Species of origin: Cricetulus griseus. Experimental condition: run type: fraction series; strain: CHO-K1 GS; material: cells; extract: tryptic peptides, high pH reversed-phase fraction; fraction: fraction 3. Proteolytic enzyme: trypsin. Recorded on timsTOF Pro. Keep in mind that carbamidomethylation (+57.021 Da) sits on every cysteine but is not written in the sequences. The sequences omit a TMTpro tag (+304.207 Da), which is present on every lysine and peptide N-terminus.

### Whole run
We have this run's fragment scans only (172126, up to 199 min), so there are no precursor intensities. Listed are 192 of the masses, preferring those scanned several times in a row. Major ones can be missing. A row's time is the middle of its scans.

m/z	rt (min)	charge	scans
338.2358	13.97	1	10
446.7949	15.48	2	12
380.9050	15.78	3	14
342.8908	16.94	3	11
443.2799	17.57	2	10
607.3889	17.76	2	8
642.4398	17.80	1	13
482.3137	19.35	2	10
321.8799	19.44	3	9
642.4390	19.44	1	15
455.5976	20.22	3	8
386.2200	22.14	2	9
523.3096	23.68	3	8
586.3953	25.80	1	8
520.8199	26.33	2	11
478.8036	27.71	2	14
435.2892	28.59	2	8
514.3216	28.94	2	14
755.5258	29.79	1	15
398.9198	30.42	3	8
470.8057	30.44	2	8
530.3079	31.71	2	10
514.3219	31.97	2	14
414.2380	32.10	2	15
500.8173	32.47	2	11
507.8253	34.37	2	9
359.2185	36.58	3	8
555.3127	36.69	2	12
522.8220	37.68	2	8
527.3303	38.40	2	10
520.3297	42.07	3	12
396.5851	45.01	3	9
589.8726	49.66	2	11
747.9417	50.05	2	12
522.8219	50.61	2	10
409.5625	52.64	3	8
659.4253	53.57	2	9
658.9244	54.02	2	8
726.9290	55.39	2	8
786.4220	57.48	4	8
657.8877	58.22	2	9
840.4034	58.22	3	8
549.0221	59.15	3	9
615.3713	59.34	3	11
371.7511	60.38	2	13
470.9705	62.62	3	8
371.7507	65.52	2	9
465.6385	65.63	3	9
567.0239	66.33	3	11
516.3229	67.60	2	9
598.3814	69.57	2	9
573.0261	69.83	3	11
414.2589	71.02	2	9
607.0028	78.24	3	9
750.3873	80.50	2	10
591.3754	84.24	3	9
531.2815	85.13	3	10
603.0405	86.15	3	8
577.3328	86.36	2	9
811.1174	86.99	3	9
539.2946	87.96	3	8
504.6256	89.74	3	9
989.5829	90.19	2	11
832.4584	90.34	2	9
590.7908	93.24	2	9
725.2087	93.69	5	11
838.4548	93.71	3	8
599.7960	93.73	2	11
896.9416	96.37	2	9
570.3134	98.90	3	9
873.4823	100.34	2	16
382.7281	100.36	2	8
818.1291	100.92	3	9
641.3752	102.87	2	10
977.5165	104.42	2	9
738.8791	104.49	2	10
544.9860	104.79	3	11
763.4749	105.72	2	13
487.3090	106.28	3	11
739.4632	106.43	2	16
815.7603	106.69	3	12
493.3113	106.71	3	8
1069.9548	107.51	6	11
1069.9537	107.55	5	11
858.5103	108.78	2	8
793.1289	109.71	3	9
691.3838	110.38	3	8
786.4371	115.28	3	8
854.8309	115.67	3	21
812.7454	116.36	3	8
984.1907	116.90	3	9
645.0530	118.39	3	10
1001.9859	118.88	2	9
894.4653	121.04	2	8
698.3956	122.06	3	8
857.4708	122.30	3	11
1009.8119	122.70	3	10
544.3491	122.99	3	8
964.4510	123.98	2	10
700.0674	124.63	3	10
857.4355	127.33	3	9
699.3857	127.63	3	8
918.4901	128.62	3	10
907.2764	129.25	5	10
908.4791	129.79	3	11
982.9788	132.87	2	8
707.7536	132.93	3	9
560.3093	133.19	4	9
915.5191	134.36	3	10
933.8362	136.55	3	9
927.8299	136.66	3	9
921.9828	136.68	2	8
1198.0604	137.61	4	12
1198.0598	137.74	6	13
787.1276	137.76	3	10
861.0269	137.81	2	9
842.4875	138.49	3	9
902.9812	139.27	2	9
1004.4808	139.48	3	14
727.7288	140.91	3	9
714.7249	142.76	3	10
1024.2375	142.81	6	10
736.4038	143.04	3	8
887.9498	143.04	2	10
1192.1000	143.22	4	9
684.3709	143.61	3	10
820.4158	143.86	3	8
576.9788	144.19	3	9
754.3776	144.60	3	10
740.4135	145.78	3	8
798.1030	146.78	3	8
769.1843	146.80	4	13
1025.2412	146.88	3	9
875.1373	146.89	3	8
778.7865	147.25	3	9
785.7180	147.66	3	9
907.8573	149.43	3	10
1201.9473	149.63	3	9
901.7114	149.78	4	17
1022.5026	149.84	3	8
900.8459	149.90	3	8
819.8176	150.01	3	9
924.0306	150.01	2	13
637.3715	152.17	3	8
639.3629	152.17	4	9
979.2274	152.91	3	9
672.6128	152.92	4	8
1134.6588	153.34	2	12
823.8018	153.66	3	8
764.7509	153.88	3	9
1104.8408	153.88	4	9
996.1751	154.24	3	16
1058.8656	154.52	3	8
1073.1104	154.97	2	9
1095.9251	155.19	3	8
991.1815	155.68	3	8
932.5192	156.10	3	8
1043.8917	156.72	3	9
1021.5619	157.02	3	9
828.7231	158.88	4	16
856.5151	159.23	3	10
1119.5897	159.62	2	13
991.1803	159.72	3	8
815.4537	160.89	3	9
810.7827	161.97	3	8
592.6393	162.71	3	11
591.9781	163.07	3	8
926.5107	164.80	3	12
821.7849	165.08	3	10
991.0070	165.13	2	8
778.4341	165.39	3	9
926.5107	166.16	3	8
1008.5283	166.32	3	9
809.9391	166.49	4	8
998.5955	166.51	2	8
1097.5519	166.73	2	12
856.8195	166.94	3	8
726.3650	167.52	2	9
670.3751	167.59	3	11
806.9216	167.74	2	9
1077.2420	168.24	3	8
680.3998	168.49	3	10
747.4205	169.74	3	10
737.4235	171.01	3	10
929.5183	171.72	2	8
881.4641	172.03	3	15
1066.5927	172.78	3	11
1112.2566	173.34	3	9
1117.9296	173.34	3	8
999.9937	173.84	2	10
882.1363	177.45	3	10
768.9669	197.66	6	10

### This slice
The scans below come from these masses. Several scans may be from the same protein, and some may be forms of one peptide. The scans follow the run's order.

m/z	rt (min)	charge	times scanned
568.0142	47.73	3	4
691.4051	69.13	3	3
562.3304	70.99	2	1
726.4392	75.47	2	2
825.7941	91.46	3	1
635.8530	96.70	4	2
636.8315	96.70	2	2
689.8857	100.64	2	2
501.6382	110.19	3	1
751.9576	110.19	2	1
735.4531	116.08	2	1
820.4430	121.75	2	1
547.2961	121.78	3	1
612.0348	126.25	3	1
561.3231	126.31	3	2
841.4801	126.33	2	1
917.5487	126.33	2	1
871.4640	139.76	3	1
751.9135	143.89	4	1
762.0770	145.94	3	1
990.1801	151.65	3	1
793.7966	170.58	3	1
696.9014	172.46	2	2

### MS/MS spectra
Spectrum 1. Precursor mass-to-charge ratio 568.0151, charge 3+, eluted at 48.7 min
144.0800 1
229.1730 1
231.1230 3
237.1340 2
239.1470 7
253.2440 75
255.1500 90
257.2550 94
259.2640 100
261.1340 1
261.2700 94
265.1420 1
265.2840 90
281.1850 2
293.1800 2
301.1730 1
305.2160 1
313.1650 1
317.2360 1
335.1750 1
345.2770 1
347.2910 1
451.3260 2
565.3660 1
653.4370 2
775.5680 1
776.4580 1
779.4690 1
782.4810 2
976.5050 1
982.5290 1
Candidate: KAEAENK - very likely, 90%
From: ATP-dependent RNA helicase DHX30 (Dhx30, A0A8C2M596)
Ion assignments:
m/z 451.33: y1
m/z 305.22: intact tag
m/z 565.37: y2

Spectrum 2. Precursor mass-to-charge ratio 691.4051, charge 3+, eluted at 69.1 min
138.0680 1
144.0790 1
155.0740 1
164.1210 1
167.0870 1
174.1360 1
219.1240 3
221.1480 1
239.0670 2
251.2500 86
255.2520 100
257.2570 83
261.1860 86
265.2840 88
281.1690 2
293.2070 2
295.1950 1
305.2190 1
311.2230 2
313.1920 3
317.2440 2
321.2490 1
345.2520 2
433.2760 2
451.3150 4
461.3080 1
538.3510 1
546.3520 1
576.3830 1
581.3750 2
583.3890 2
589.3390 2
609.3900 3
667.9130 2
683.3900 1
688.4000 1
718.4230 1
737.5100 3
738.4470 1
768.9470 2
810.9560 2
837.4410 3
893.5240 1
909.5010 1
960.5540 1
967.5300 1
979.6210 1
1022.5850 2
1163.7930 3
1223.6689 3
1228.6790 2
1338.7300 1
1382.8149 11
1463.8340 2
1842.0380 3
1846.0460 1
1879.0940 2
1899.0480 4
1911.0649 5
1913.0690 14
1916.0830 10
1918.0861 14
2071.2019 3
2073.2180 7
Candidate: KPSELNGEASK - very likely, 90%
From: CD44 antigen (Cd44, A0A9J7JM23)
Ion assignments:
m/z 451.32: y1
m/z 609.39: y3
m/z 737.51: b1
m/z 667.91: b7++
m/z 1463.83: b8
m/z 1022.59: y7
m/z 909.50: y6
m/z 538.35: y2
m/z 461.31: b3++

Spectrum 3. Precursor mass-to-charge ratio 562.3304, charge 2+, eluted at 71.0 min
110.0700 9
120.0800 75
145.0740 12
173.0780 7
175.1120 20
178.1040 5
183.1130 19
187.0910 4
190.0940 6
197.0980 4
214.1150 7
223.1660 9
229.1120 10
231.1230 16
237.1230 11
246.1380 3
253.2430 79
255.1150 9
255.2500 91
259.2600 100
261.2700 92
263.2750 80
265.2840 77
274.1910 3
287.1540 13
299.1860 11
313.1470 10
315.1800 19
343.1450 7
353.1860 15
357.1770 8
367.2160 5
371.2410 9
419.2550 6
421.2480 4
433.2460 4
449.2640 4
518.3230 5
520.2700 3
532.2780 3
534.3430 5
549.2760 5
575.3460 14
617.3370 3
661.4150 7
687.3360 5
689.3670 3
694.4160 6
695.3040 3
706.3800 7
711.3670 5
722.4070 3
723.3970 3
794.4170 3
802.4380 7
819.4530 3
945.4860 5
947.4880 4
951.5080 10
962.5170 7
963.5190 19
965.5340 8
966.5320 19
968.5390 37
Candidate: NVGFQVR - very likely, 90%
From: ATP-dependent RNA helicase DHX30 (Dhx30, A0A8C2M596)
Ion assignments:
m/z 120.08: Imm-F
m/z 575.35: b3
m/z 419.26: b1
m/z 694.42: a4
m/z 518.32: b2
m/z 274.19: y2
m/z 722.41: b4
m/z 532.28: y4-NH3

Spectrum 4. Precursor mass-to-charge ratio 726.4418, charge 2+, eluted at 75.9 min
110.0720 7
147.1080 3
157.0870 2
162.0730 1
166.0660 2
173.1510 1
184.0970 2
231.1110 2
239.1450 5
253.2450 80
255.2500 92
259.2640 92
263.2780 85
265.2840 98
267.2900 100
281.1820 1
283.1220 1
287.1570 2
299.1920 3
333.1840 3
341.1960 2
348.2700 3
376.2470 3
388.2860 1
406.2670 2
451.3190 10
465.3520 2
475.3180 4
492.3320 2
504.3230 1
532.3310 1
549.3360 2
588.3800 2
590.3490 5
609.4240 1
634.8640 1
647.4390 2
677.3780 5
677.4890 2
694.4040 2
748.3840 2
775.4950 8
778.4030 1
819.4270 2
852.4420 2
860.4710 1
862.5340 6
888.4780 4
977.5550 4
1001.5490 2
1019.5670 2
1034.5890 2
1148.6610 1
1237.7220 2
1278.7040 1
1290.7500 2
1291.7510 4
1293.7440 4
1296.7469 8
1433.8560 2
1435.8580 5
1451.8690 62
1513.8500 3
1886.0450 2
Candidate: AVDSPNIK - very likely, 90%
From: ATP-dependent RNA helicase DHX30 (Dhx30, A0A8C2M596)
Ion assignments:
m/z 1451.87: parent
m/z 451.32: y1
m/z 775.50: y4
m/z 862.53: y5
m/z 677.38: b4
m/z 590.35: b3
m/z 475.32: b2
m/z 977.56: y6
m/z 888.48: b6
m/z 376.25: b1
m/z 1001.55: b7

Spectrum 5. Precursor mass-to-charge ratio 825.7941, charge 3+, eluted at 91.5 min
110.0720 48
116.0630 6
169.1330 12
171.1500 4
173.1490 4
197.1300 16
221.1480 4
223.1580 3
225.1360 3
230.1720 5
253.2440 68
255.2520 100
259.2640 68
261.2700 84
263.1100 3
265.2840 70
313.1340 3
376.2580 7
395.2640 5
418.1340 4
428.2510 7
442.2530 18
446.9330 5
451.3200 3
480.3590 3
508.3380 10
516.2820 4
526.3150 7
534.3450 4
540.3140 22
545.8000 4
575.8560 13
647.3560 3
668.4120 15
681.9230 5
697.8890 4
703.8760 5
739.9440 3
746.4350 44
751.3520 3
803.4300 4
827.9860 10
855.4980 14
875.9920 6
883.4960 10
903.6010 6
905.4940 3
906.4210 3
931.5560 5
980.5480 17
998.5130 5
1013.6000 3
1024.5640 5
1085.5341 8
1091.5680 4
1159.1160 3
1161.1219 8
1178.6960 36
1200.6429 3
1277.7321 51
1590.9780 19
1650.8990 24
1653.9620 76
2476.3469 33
Candidate: AIEQHPVVVISGDTGCGK - very likely, 90%
From: ATP-dependent RNA helicase DHX30 (Dhx30, A0A8C2M596)
Ion assignments:
m/z 1277.73: b9
m/z 110.07: Imm-H
m/z 746.44: b4
m/z 1178.70: b8
m/z 540.31: b7++
m/z 442.25: b5++
m/z 980.55: b6
m/z 855.50: a5
m/z 508.34: y2
m/z 883.50: b5
m/z 1085.53: y8
m/z 376.26: b1
m/z 875.99: b14++
m/z 395.26: int. PVVV
m/z 451.32: y1

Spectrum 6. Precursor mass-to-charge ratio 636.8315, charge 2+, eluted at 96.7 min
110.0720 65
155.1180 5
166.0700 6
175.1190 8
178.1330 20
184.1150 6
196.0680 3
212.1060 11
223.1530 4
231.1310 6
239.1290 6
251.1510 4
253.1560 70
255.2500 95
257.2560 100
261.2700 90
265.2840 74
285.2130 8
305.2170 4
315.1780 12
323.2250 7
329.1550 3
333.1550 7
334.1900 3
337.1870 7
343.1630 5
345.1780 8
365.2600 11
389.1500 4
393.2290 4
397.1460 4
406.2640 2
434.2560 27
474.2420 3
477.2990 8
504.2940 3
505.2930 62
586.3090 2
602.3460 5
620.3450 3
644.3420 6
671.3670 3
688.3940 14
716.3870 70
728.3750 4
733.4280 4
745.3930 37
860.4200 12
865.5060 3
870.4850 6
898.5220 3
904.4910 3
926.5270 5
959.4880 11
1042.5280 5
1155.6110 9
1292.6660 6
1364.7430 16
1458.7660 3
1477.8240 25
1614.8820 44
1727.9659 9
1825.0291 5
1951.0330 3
Candidate: none found

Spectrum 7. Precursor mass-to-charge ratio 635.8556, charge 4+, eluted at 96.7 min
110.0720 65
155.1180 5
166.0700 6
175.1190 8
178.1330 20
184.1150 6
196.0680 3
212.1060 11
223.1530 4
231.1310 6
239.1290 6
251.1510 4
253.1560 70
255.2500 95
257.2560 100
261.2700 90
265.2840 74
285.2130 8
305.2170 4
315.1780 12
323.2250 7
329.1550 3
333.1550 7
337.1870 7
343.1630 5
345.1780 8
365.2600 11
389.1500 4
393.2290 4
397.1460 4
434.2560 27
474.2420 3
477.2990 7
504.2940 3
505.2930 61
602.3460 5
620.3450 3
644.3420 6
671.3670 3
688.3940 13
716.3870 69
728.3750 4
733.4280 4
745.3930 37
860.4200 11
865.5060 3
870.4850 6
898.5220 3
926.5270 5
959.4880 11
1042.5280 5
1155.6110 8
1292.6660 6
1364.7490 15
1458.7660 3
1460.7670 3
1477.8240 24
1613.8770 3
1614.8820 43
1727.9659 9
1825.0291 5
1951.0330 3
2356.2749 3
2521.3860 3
Candidate: unknown

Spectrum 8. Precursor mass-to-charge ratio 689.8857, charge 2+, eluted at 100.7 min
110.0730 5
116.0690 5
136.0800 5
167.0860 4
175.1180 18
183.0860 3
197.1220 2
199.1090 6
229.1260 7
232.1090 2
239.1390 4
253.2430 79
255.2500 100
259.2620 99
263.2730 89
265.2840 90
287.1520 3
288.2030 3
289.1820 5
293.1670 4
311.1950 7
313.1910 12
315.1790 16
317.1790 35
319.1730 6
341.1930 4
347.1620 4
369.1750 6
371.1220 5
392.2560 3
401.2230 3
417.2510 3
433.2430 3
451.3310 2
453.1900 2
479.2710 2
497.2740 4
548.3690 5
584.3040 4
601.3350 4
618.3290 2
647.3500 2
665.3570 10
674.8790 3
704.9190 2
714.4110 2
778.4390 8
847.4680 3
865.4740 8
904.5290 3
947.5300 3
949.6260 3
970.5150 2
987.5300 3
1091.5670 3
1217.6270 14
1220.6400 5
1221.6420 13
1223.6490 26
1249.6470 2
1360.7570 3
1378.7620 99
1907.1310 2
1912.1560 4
Candidate: SSWISPELR - very likely, 90%
From: ATP-dependent RNA helicase DHX30 (Dhx30, A0A8C2M596)
Ion assignments:
m/z 1378.76: parent
m/z 175.12: y1
m/z 665.36: b3
m/z 865.47: b5
m/z 778.44: b4
m/z 497.27: y4-NH3
m/z 601.34: y5
m/z 584.30: y5-NH3
m/z 987.53: y8
m/z 1091.57: b7
m/z 288.20: y2
m/z 847.47: b5-H2O
m/z 417.25: y3
m/z 970.52: y8-NH3
m/z 714.41: y6
m/z 479.27: b2
m/z 647.35: b3-H2O

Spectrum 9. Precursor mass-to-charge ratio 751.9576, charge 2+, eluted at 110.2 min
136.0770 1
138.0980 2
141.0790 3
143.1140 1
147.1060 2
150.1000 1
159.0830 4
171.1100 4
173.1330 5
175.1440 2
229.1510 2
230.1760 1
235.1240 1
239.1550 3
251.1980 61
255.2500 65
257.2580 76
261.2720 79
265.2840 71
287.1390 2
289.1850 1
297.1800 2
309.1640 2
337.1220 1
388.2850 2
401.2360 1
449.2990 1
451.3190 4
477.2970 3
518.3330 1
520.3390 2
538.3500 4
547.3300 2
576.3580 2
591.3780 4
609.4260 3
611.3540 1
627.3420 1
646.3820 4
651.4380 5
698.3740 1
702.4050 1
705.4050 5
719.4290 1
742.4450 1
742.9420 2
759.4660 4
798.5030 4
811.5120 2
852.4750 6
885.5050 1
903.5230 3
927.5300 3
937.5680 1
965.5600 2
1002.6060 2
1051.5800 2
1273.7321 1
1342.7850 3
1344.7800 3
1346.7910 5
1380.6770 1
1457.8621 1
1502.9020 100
Candidate: TAVEFLSK - very likely, 90%
From: ATP-dependent RNA helicase DHX30 (Dhx30, A0A8C2M596)
Ion assignments:
m/z 1502.90: parent
m/z 852.48: b5
m/z 705.41: b4
m/z 651.44: y3
m/z 451.32: y1
m/z 798.50: y4
m/z 538.35: y2
m/z 477.30: b2
m/z 576.36: b3
m/z 520.34: y2-H2O
m/z 965.56: b6
m/z 742.94: parent-H2O++
m/z 937.57: a6
m/z 449.30: a2

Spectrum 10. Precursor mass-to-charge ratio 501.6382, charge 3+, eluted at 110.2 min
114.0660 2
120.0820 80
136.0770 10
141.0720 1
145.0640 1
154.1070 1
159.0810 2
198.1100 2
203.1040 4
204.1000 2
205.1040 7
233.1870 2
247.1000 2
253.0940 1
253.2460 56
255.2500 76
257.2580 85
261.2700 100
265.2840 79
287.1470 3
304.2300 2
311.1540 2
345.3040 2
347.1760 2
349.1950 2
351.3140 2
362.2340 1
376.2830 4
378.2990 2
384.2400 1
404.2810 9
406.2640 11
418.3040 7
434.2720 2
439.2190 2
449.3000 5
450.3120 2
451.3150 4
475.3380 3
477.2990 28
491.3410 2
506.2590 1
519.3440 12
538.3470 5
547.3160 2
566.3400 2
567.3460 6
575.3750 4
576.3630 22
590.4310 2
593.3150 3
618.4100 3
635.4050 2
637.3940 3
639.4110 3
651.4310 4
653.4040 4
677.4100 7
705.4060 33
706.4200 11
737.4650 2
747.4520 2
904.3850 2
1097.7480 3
The same neutral mass as scan 9, at another charge and at about the same time. Shared peaks include that scan's b2, b3, b4, y1, y2 and y3.
Candidate: TAVEFLSK - near certain, 99%
From: ATP-dependent RNA helicase DHX30 (Dhx30, A0A8C2M596)
Ion assignments:
m/z 120.08: Imm-F
m/z 705.41: b4
m/z 477.30: b2
m/z 576.36: b3
m/z 406.26: b1
m/z 677.41: a4
m/z 449.30: a2
m/z 538.35: y2
m/z 451.32: y1
m/z 651.43: y3

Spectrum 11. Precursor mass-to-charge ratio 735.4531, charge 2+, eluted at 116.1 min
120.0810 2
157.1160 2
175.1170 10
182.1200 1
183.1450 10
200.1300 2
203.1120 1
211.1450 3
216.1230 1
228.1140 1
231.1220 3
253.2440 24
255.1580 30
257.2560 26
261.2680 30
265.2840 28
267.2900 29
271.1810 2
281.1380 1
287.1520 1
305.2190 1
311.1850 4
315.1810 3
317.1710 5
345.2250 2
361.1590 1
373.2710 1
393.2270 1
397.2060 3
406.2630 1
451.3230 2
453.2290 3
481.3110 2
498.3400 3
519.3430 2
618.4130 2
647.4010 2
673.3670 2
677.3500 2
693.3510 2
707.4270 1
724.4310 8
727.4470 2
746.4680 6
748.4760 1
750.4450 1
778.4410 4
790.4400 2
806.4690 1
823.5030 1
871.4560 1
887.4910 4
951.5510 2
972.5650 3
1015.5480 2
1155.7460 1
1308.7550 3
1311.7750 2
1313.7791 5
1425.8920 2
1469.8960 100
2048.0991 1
Candidate: TIQVPEPILR - very likely, 90%
From: ATP-dependent RNA helicase DHX30 (Dhx30, A0A8C2M596)
Ion assignments:
m/z 1469.90: parent
m/z 175.12: y1
m/z 724.43: y6
m/z 746.47: b4
m/z 498.34: y4
m/z 972.57: b6
m/z 647.40: b3
m/z 519.34: b2
m/z 271.18: y2-NH3
m/z 951.55: y8
m/z 481.31: y4-NH3
m/z 406.26: b1
m/z 806.47: y7-NH3
m/z 823.50: y7

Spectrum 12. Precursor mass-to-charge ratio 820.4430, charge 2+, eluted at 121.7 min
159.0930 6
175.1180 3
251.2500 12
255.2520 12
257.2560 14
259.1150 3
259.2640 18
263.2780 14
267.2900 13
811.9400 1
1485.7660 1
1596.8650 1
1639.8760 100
Candidate: VSCLETVWVSR - toss-up, 60%
From: ATP-dependent RNA helicase DHX30 (Dhx30, A0A8C2M596), if the peptide is right
Ion assignments:
m/z 1639.88: parent
m/z 159.09: Imm-W
m/z 175.12: y1
m/z 811.94: parent-NH3++

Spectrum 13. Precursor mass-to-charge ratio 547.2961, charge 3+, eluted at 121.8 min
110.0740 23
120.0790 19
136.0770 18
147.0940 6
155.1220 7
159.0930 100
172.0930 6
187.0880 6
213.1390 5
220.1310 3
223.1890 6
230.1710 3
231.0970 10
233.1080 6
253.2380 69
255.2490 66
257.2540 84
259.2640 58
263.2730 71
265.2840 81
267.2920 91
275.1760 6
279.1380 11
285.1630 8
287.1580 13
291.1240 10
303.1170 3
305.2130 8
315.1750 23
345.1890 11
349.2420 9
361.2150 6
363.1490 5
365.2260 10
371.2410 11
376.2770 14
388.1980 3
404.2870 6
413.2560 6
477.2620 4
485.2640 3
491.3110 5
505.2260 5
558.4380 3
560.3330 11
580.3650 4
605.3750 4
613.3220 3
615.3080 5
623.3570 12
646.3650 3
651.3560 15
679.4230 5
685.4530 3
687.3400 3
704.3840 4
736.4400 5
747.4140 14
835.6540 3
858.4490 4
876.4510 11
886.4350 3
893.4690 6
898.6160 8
Candidate: VSCLETVWVSR - near certain, 99%
From: ATP-dependent RNA helicase DHX30 (Dhx30, A0A8C2M596)
Ion assignments:
m/z 159.09: Imm-W
m/z 315.18: y5-NH3++
m/z 651.36: b3
m/z 747.41: y6
m/z 623.36: a3
m/z 876.45: y7
m/z 305.21: intact tag
m/z 361.22: y3
m/z 893.47: b5
m/z 404.29: b1
m/z 491.31: b2
m/z 858.45: y7-H2O
m/z 646.37: y5

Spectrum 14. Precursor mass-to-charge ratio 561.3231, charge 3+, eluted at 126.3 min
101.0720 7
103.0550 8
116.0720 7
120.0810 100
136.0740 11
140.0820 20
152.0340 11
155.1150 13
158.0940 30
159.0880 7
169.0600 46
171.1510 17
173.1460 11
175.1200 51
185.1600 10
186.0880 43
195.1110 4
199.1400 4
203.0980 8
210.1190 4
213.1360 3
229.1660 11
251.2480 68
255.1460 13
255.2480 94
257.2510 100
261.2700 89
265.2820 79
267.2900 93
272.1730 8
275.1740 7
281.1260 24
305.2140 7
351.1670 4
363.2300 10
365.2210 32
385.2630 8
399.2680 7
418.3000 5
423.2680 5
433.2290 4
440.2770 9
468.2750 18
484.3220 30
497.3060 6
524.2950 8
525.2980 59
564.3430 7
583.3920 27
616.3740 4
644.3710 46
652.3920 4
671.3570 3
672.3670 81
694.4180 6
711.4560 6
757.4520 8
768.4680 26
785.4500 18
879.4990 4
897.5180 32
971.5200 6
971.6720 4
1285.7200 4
Candidate: YGFIEGQVVIPR - near certain, 99%
From: CD44 antigen (Cd44, A0A9J7JM23)
Ion assignments:
m/z 120.08: Imm-F
m/z 672.37: b3
m/z 525.30: b2
m/z 175.12: y1
m/z 644.37: a3
m/z 897.52: y8
m/z 484.32: y4
m/z 158.09: y1-NH3
m/z 583.39: y5
m/z 768.47: y7
m/z 468.28: b1
m/z 785.45: b4
m/z 255.15: y2-NH3
m/z 136.07: Imm-Y
m/z 440.28: a1
m/z 385.26: y3
m/z 272.17: y2
m/z 757.45: a4
m/z 305.21: intact tag
m/z 101.07: Imm-Q
m/z 694.42: y6-NH3
m/z 711.46: y6
m/z 497.31: a2
m/z 971.52: b6
m/z 879.50: y8-H2O

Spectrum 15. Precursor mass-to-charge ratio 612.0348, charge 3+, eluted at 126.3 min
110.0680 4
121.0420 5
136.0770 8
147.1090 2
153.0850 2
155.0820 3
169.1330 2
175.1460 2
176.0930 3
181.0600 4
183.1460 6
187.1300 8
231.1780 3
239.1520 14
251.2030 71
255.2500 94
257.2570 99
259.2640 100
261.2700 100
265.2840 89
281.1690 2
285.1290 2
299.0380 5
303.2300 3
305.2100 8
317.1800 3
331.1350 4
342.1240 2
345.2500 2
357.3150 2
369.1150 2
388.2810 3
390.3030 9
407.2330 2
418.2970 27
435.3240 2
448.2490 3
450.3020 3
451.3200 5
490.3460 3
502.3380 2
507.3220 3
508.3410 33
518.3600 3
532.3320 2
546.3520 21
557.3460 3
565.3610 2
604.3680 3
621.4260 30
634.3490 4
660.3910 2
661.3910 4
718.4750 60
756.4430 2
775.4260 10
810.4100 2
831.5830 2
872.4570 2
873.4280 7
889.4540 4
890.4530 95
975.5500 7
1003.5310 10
Candidate: LQNDDILPLGK - near certain, 99%
From: ATP-dependent RNA helicase DHX30 (Dhx30, A0A8C2M596)
Ion assignments:
m/z 890.45: b5
m/z 718.48: y4
m/z 508.34: y2
m/z 621.43: y3
m/z 418.30: b1
m/z 546.35: b2
m/z 1003.53: b6
m/z 775.43: b4
m/z 390.30: a1
m/z 873.43: b5-NH3
m/z 451.32: y1
m/z 518.36: a2
m/z 660.39: b3

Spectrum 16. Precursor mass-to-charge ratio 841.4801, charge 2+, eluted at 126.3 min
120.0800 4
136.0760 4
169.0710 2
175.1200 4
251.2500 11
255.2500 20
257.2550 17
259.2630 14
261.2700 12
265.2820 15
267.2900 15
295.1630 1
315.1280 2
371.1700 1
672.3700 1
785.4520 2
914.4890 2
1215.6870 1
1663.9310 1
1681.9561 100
Same neutral mass as scan 14, in a different charge state and at about the same time. Shared peaks include scan 14's b3, b4 and y1.
Candidate: YGFIEGQVVIPR - very likely, 90%
From: CD44 antigen (Cd44, A0A9J7JM23)
Ion assignments:
m/z 1681.96: parent
m/z 136.08: Imm-Y
m/z 120.08: Imm-F
m/z 175.12: y1
m/z 914.49: b5
m/z 785.45: b4
m/z 672.37: b3

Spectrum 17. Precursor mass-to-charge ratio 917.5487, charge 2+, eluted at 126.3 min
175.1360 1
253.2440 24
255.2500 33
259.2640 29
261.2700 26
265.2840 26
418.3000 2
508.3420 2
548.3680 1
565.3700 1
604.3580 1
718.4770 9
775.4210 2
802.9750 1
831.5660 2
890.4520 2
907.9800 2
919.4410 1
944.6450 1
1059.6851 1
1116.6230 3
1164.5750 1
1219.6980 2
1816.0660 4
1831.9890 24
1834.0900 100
Same neutral mass as scan 15, at another charge and at about the same time. Recurring here: that scan's b1, b4, b5, y2 and y4.
Candidate: LQNDDILPLGK - very likely, 90%
From: ATP-dependent RNA helicase DHX30 (Dhx30, A0A8C2M596)
Ion assignments:
m/z 1834.09: parent
m/z 718.48: y4
m/z 1116.62: b7
m/z 775.42: b4
m/z 890.45: b5
m/z 418.30: b1
m/z 831.57: y5
m/z 508.34: y2
m/z 944.65: y6
m/z 1059.69: y7

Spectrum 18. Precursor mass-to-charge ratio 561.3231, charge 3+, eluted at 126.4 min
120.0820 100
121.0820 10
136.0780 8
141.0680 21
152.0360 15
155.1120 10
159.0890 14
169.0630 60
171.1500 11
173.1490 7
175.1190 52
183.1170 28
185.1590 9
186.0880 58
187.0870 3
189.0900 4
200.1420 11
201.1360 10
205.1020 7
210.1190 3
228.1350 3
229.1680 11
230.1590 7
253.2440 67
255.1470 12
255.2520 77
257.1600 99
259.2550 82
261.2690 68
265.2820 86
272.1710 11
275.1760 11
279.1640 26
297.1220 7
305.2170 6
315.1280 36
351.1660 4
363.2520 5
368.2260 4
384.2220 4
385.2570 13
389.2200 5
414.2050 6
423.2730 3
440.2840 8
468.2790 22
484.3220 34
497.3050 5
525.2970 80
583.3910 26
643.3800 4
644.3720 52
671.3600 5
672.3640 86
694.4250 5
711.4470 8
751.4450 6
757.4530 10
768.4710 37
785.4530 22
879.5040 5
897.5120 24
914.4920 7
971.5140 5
Same precursor as scan 14 and at about the same time. Recurring here: that scan's y1, y2, y3, y4, y5, y6, y7 and y8.
Candidate: YGFIEGQVVIPR - near certain, 99%
From: CD44 antigen (Cd44, A0A9J7JM23)
Ion assignments:
m/z 120.08: Imm-F
m/z 672.36: b3
m/z 525.30: b2
m/z 186.09: int. GQ
m/z 175.12: y1
m/z 644.37: a3
m/z 768.47: y7
m/z 315.13: int. EGQ
m/z 484.32: y4
m/z 583.39: y5
m/z 897.51: y8
m/z 468.28: b1
m/z 785.45: b4
m/z 385.26: y3
m/z 255.15: y2-NH3
m/z 272.17: y2
m/z 757.45: a4
m/z 136.08: Imm-Y
m/z 440.28: a1
m/z 711.45: y6
m/z 914.49: b5
m/z 751.45: y7-NH3
m/z 694.43: y6-NH3
m/z 497.31: a2
m/z 971.51: b6
m/z 879.50: y8-H2O
m/z 384.22: int. GQVV
m/z 368.23: y3-NH3
m/z 228.14: int. QV

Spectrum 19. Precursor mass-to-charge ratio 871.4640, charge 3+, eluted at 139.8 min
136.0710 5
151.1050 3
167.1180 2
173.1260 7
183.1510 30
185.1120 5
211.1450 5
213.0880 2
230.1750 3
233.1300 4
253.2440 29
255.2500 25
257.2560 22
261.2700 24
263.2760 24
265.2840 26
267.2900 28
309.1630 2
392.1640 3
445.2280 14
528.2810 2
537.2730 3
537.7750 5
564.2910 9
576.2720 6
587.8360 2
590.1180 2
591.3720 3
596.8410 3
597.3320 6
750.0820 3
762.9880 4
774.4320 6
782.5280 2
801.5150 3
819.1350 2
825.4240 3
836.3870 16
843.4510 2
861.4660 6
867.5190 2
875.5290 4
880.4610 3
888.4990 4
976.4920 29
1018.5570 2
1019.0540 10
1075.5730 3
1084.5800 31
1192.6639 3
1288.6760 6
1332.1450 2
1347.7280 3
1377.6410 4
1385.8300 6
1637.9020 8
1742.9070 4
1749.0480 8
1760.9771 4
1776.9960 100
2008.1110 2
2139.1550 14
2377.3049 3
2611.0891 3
Candidate: DSGPLSDPITGKPYMPLSE - very likely, 90%
From: ATP-dependent RNA helicase DHX30 (Dhx30, A0A8C2M596)
Ion assignments:
m/z 1777.00: b12
m/z 1084.58: b15++
m/z 976.49: b7
m/z 836.39: y7
m/z 445.23: y4
m/z 1019.05: b14++
m/z 564.29: b3
m/z 774.43: b5
m/z 576.27: y5
m/z 861.47: b6
m/z 801.52: int. PITGK
m/z 1075.57: b15-H2O++
m/z 392.16: int. PYM
m/z 843.45: b6-H2O

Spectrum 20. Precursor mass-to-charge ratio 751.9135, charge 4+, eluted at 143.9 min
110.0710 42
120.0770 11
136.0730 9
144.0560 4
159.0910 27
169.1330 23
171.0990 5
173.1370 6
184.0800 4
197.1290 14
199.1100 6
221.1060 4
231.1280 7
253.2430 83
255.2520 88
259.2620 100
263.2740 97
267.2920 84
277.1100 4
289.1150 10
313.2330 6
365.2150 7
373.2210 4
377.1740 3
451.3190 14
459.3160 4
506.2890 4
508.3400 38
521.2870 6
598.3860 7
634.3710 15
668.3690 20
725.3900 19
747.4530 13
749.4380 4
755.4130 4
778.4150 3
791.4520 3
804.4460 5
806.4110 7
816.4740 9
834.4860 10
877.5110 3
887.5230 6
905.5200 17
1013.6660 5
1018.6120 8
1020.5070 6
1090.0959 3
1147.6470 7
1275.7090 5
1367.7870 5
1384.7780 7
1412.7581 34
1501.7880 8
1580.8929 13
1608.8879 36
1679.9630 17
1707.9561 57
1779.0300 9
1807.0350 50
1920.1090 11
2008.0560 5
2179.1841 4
Relative to scan 5, this peptide measures about 529.26 Da heavier. Recurring here: that scan's y1 and y2. Moved by the same mass: scan 5's b1 to 905.52 (b6 here), b4 to 1275.71 (b9 here), b5 to 1412.76 (b10 here), b8 to 1707.96 (b13 here), b9 to 1807.04 (b14 here).
Candidate: DTILSAIEQHPVVVISGDTGCGK - near certain, 99%
From: ATP-dependent RNA helicase DHX30 (Dhx30, A0A8C2M596)
Ion assignments:
m/z 1707.96: b13
m/z 1807.04: b14
m/z 110.07: Imm-H
m/z 508.34: y2
m/z 1608.89: b12
m/z 1412.76: b10
m/z 668.37: y3
m/z 725.39: y4
m/z 1679.96: a13
m/z 905.52: b6
m/z 634.37: b3
m/z 451.32: y1
m/z 1580.89: a12
m/z 747.45: b4
m/z 1920.11: b15
m/z 834.49: b5
m/z 1779.03: a14
m/z 816.47: b5-H2O
m/z 1018.61: b7
m/z 1384.78: a10
m/z 1147.65: b8
m/z 521.29: b2
m/z 1275.71: b9
m/z 755.41: b11++
m/z 2179.18: b18
m/z 1090.10: b18++

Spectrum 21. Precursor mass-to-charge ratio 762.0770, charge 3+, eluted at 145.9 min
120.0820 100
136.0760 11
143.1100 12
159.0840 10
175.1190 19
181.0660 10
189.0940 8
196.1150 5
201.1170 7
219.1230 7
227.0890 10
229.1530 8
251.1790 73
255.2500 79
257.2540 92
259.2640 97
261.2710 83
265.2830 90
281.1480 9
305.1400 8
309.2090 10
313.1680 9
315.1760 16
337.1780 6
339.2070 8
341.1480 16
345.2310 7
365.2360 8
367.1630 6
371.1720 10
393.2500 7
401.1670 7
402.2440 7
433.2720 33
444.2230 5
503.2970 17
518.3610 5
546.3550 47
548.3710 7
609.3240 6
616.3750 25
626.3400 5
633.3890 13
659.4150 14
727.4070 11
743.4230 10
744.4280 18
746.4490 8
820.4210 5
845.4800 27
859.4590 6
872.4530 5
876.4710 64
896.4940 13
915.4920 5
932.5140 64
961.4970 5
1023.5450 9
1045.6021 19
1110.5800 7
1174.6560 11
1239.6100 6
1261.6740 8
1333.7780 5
Candidate: QISQDFSELSTQLTGVAR - near certain, 99%
From: Vacuolar fusion protein MON1 homolog (Mon1a, A0A9J7FW56)
Ion assignments:
m/z 120.08: Imm-F
m/z 932.51: y9
m/z 876.47: b5
m/z 546.36: b2
m/z 433.27: b1
m/z 845.48: y8
m/z 616.38: y6
m/z 1045.60: y10
m/z 175.12: y1
m/z 744.43: y7
m/z 503.30: y5
m/z 633.39: b3
m/z 1174.66: y11
m/z 727.41: y7-NH3
m/z 743.42: b4-H2O
m/z 1023.55: b6
m/z 1261.67: y12
m/z 402.24: y4
m/z 345.23: y3
m/z 1110.58: b7
m/z 1239.61: b8
m/z 859.46: b5-NH3
m/z 518.36: a2
m/z 915.49: y9-NH3

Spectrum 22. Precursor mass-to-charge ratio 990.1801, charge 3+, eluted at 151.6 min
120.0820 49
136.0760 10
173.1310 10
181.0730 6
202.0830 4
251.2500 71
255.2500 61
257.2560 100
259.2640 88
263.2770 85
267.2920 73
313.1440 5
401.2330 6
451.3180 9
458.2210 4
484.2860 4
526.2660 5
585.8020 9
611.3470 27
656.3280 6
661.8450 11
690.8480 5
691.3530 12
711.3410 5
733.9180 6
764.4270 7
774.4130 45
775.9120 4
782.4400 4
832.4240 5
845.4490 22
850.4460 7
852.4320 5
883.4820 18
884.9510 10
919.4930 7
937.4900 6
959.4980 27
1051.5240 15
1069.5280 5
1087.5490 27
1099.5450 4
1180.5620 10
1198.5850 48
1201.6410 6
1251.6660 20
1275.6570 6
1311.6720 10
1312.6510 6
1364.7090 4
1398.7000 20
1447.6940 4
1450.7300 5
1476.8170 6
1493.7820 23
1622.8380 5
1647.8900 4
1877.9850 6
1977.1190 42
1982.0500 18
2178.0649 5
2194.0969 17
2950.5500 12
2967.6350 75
Candidate: TEDLSSNFLSLQEIQNAYCK - near certain, 99%
From: Myotubularin-related protein 12 (Mtmr12, A0A9J7FHX3)
Ion assignments:
m/z 120.08: Imm-F
m/z 1198.59: b8
m/z 774.41: y3
m/z 611.35: y2
m/z 959.50: y5
m/z 1087.55: y6
m/z 1493.78: b11-H2O
m/z 845.45: y4
m/z 1398.70: b10
m/z 1051.52: b7
m/z 1180.56: b8-H2O
m/z 1311.67: b9
m/z 136.08: Imm-Y
m/z 451.32: y1
m/z 850.45: b5
m/z 937.49: b6
m/z 656.33: y8-H2O++
m/z 1312.65: y8-NH3
m/z 832.42: b5-H2O
m/z 2178.06: b17-NH3
m/z 1622.84: b12-NH3
m/z 458.22: int. SLQE

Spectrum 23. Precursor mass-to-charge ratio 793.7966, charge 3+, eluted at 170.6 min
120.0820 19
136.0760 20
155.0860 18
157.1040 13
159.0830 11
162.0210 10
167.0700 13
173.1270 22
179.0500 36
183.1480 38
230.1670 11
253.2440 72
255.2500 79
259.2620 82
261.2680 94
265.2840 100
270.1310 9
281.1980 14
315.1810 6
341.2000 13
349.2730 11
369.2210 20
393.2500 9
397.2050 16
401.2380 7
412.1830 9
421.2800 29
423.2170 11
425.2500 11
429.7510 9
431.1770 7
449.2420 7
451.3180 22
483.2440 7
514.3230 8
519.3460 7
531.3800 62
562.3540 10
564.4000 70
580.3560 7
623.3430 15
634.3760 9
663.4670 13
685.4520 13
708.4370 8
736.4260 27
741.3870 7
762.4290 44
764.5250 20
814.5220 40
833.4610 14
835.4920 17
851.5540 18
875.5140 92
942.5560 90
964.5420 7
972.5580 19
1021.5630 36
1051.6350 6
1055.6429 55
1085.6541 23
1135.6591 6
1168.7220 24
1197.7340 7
Candidate: LLPGEQLLCEASTVLK - near certain, 99%
From: Myotubularin-related protein 12 (Mtmr12, A0A9J7FHX3)
Ion assignments:
m/z 942.56: b6
m/z 564.40: y2
m/z 531.38: b2
m/z 1055.64: b7
m/z 1168.72: b8
m/z 451.32: y1
m/z 764.53: y4
m/z 972.56: y15-H2O++
m/z 851.55: y5
m/z 397.21: int. LPGE
m/z 685.45: b4
m/z 663.47: y3
m/z 412.18: int. PGEQ
m/z 401.24: int. STVL
m/z 1051.64: y7

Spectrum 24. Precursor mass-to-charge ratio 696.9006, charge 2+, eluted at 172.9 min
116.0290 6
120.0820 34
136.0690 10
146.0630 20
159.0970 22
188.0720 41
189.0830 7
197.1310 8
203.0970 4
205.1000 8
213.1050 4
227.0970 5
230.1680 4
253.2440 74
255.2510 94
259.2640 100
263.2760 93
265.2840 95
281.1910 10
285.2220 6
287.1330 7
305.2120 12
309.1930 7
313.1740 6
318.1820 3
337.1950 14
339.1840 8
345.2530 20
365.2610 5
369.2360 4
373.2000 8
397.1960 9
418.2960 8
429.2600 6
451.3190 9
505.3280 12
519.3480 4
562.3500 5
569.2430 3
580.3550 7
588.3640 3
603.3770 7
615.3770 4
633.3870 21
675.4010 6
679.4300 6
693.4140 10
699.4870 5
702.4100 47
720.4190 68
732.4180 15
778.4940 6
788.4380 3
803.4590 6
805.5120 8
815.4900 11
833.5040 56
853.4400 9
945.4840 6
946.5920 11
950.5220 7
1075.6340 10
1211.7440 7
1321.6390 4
Candidate: LSQSLLELW - very likely, 90%
From: ATP-dependent RNA helicase DHX30 (Dhx30, A0A8C2M596)
Ion assignments:
m/z 720.42: b4
m/z 833.50: b5
m/z 702.41: b4-H2O
m/z 633.39: b3
m/z 305.21: intact tag
m/z 505.33: b2
m/z 815.49: b5-H2O
m/z 946.59: b6
m/z 1075.63: b7
m/z 418.30: b1
m/z 805.51: a5
m/z 205.10: y1
m/z 615.38: b3-H2O
m/z 318.18: y2

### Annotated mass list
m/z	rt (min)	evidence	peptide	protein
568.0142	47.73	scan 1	KAEAENK	Dhx30
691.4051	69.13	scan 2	KPSELNGEASK	Cd44
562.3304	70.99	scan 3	NVGFQVR	Dhx30
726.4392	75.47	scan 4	AVDSPNIK	Dhx30
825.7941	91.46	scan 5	AIEQHPVVVISGDTGCGK	Dhx30
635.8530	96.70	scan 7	unknown	-
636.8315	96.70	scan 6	unknown	-
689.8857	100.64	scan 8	SSWISPELR	Dhx30
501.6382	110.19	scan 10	TAVEFLSK	Dhx30
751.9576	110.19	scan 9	TAVEFLSK	Dhx30
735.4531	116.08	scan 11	TIQVPEPILR	Dhx30
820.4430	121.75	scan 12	VSCLETVWVSR (uncertain)	Dhx30, if the peptide is right
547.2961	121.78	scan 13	VSCLETVWVSR	Dhx30
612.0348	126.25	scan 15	LQNDDILPLGK	Dhx30
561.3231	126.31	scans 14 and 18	YGFIEGQVVIPR	Cd44
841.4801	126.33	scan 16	YGFIEGQVVIPR	Cd44
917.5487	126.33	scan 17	LQNDDILPLGK	Dhx30
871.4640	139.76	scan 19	DSGPLSDPITGKPYMPLSE	Dhx30
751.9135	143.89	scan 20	DTILSAIEQHPVVVISGDTGCGK	Dhx30
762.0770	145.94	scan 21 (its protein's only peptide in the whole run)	QISQDFSELSTQLTGVAR	Mon1a (rests on one peptide)
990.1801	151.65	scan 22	TEDLSSNFLSLQEIQNAYCK	Mtmr12
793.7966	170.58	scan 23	LLPGEQLLCEASTVLK	Mtmr12
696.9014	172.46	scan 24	LSQSLLELW	Dhx30

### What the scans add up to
- Scans 1, 3, 4, 5, 8, 9, 10, 11, 13, 15, 17, 19, 20 and 24: 12 peptides of ATP-dependent RNA helicase DHX30 (Dhx30, A0A8C2M596). These scans cover residues 325-331, 375-384, 397-435, 441-449, 469-491, 542-548, 791-801 and 859-874 of its 1222 residues. Scan 12 may belong here too.
- Scans 2, 14, 16 and 18: 2 peptides of CD44 antigen (Cd44, A0A9J7JM23). These scans cover residues 81-92 and 726-736 of its 773 residues.
- Scans 22 and 23: 2 peptides of Myotubularin-related protein 12 (Mtmr12, A0A9J7FHX3). These scans cover residues 45-60 and 314-333 of its 765 residues.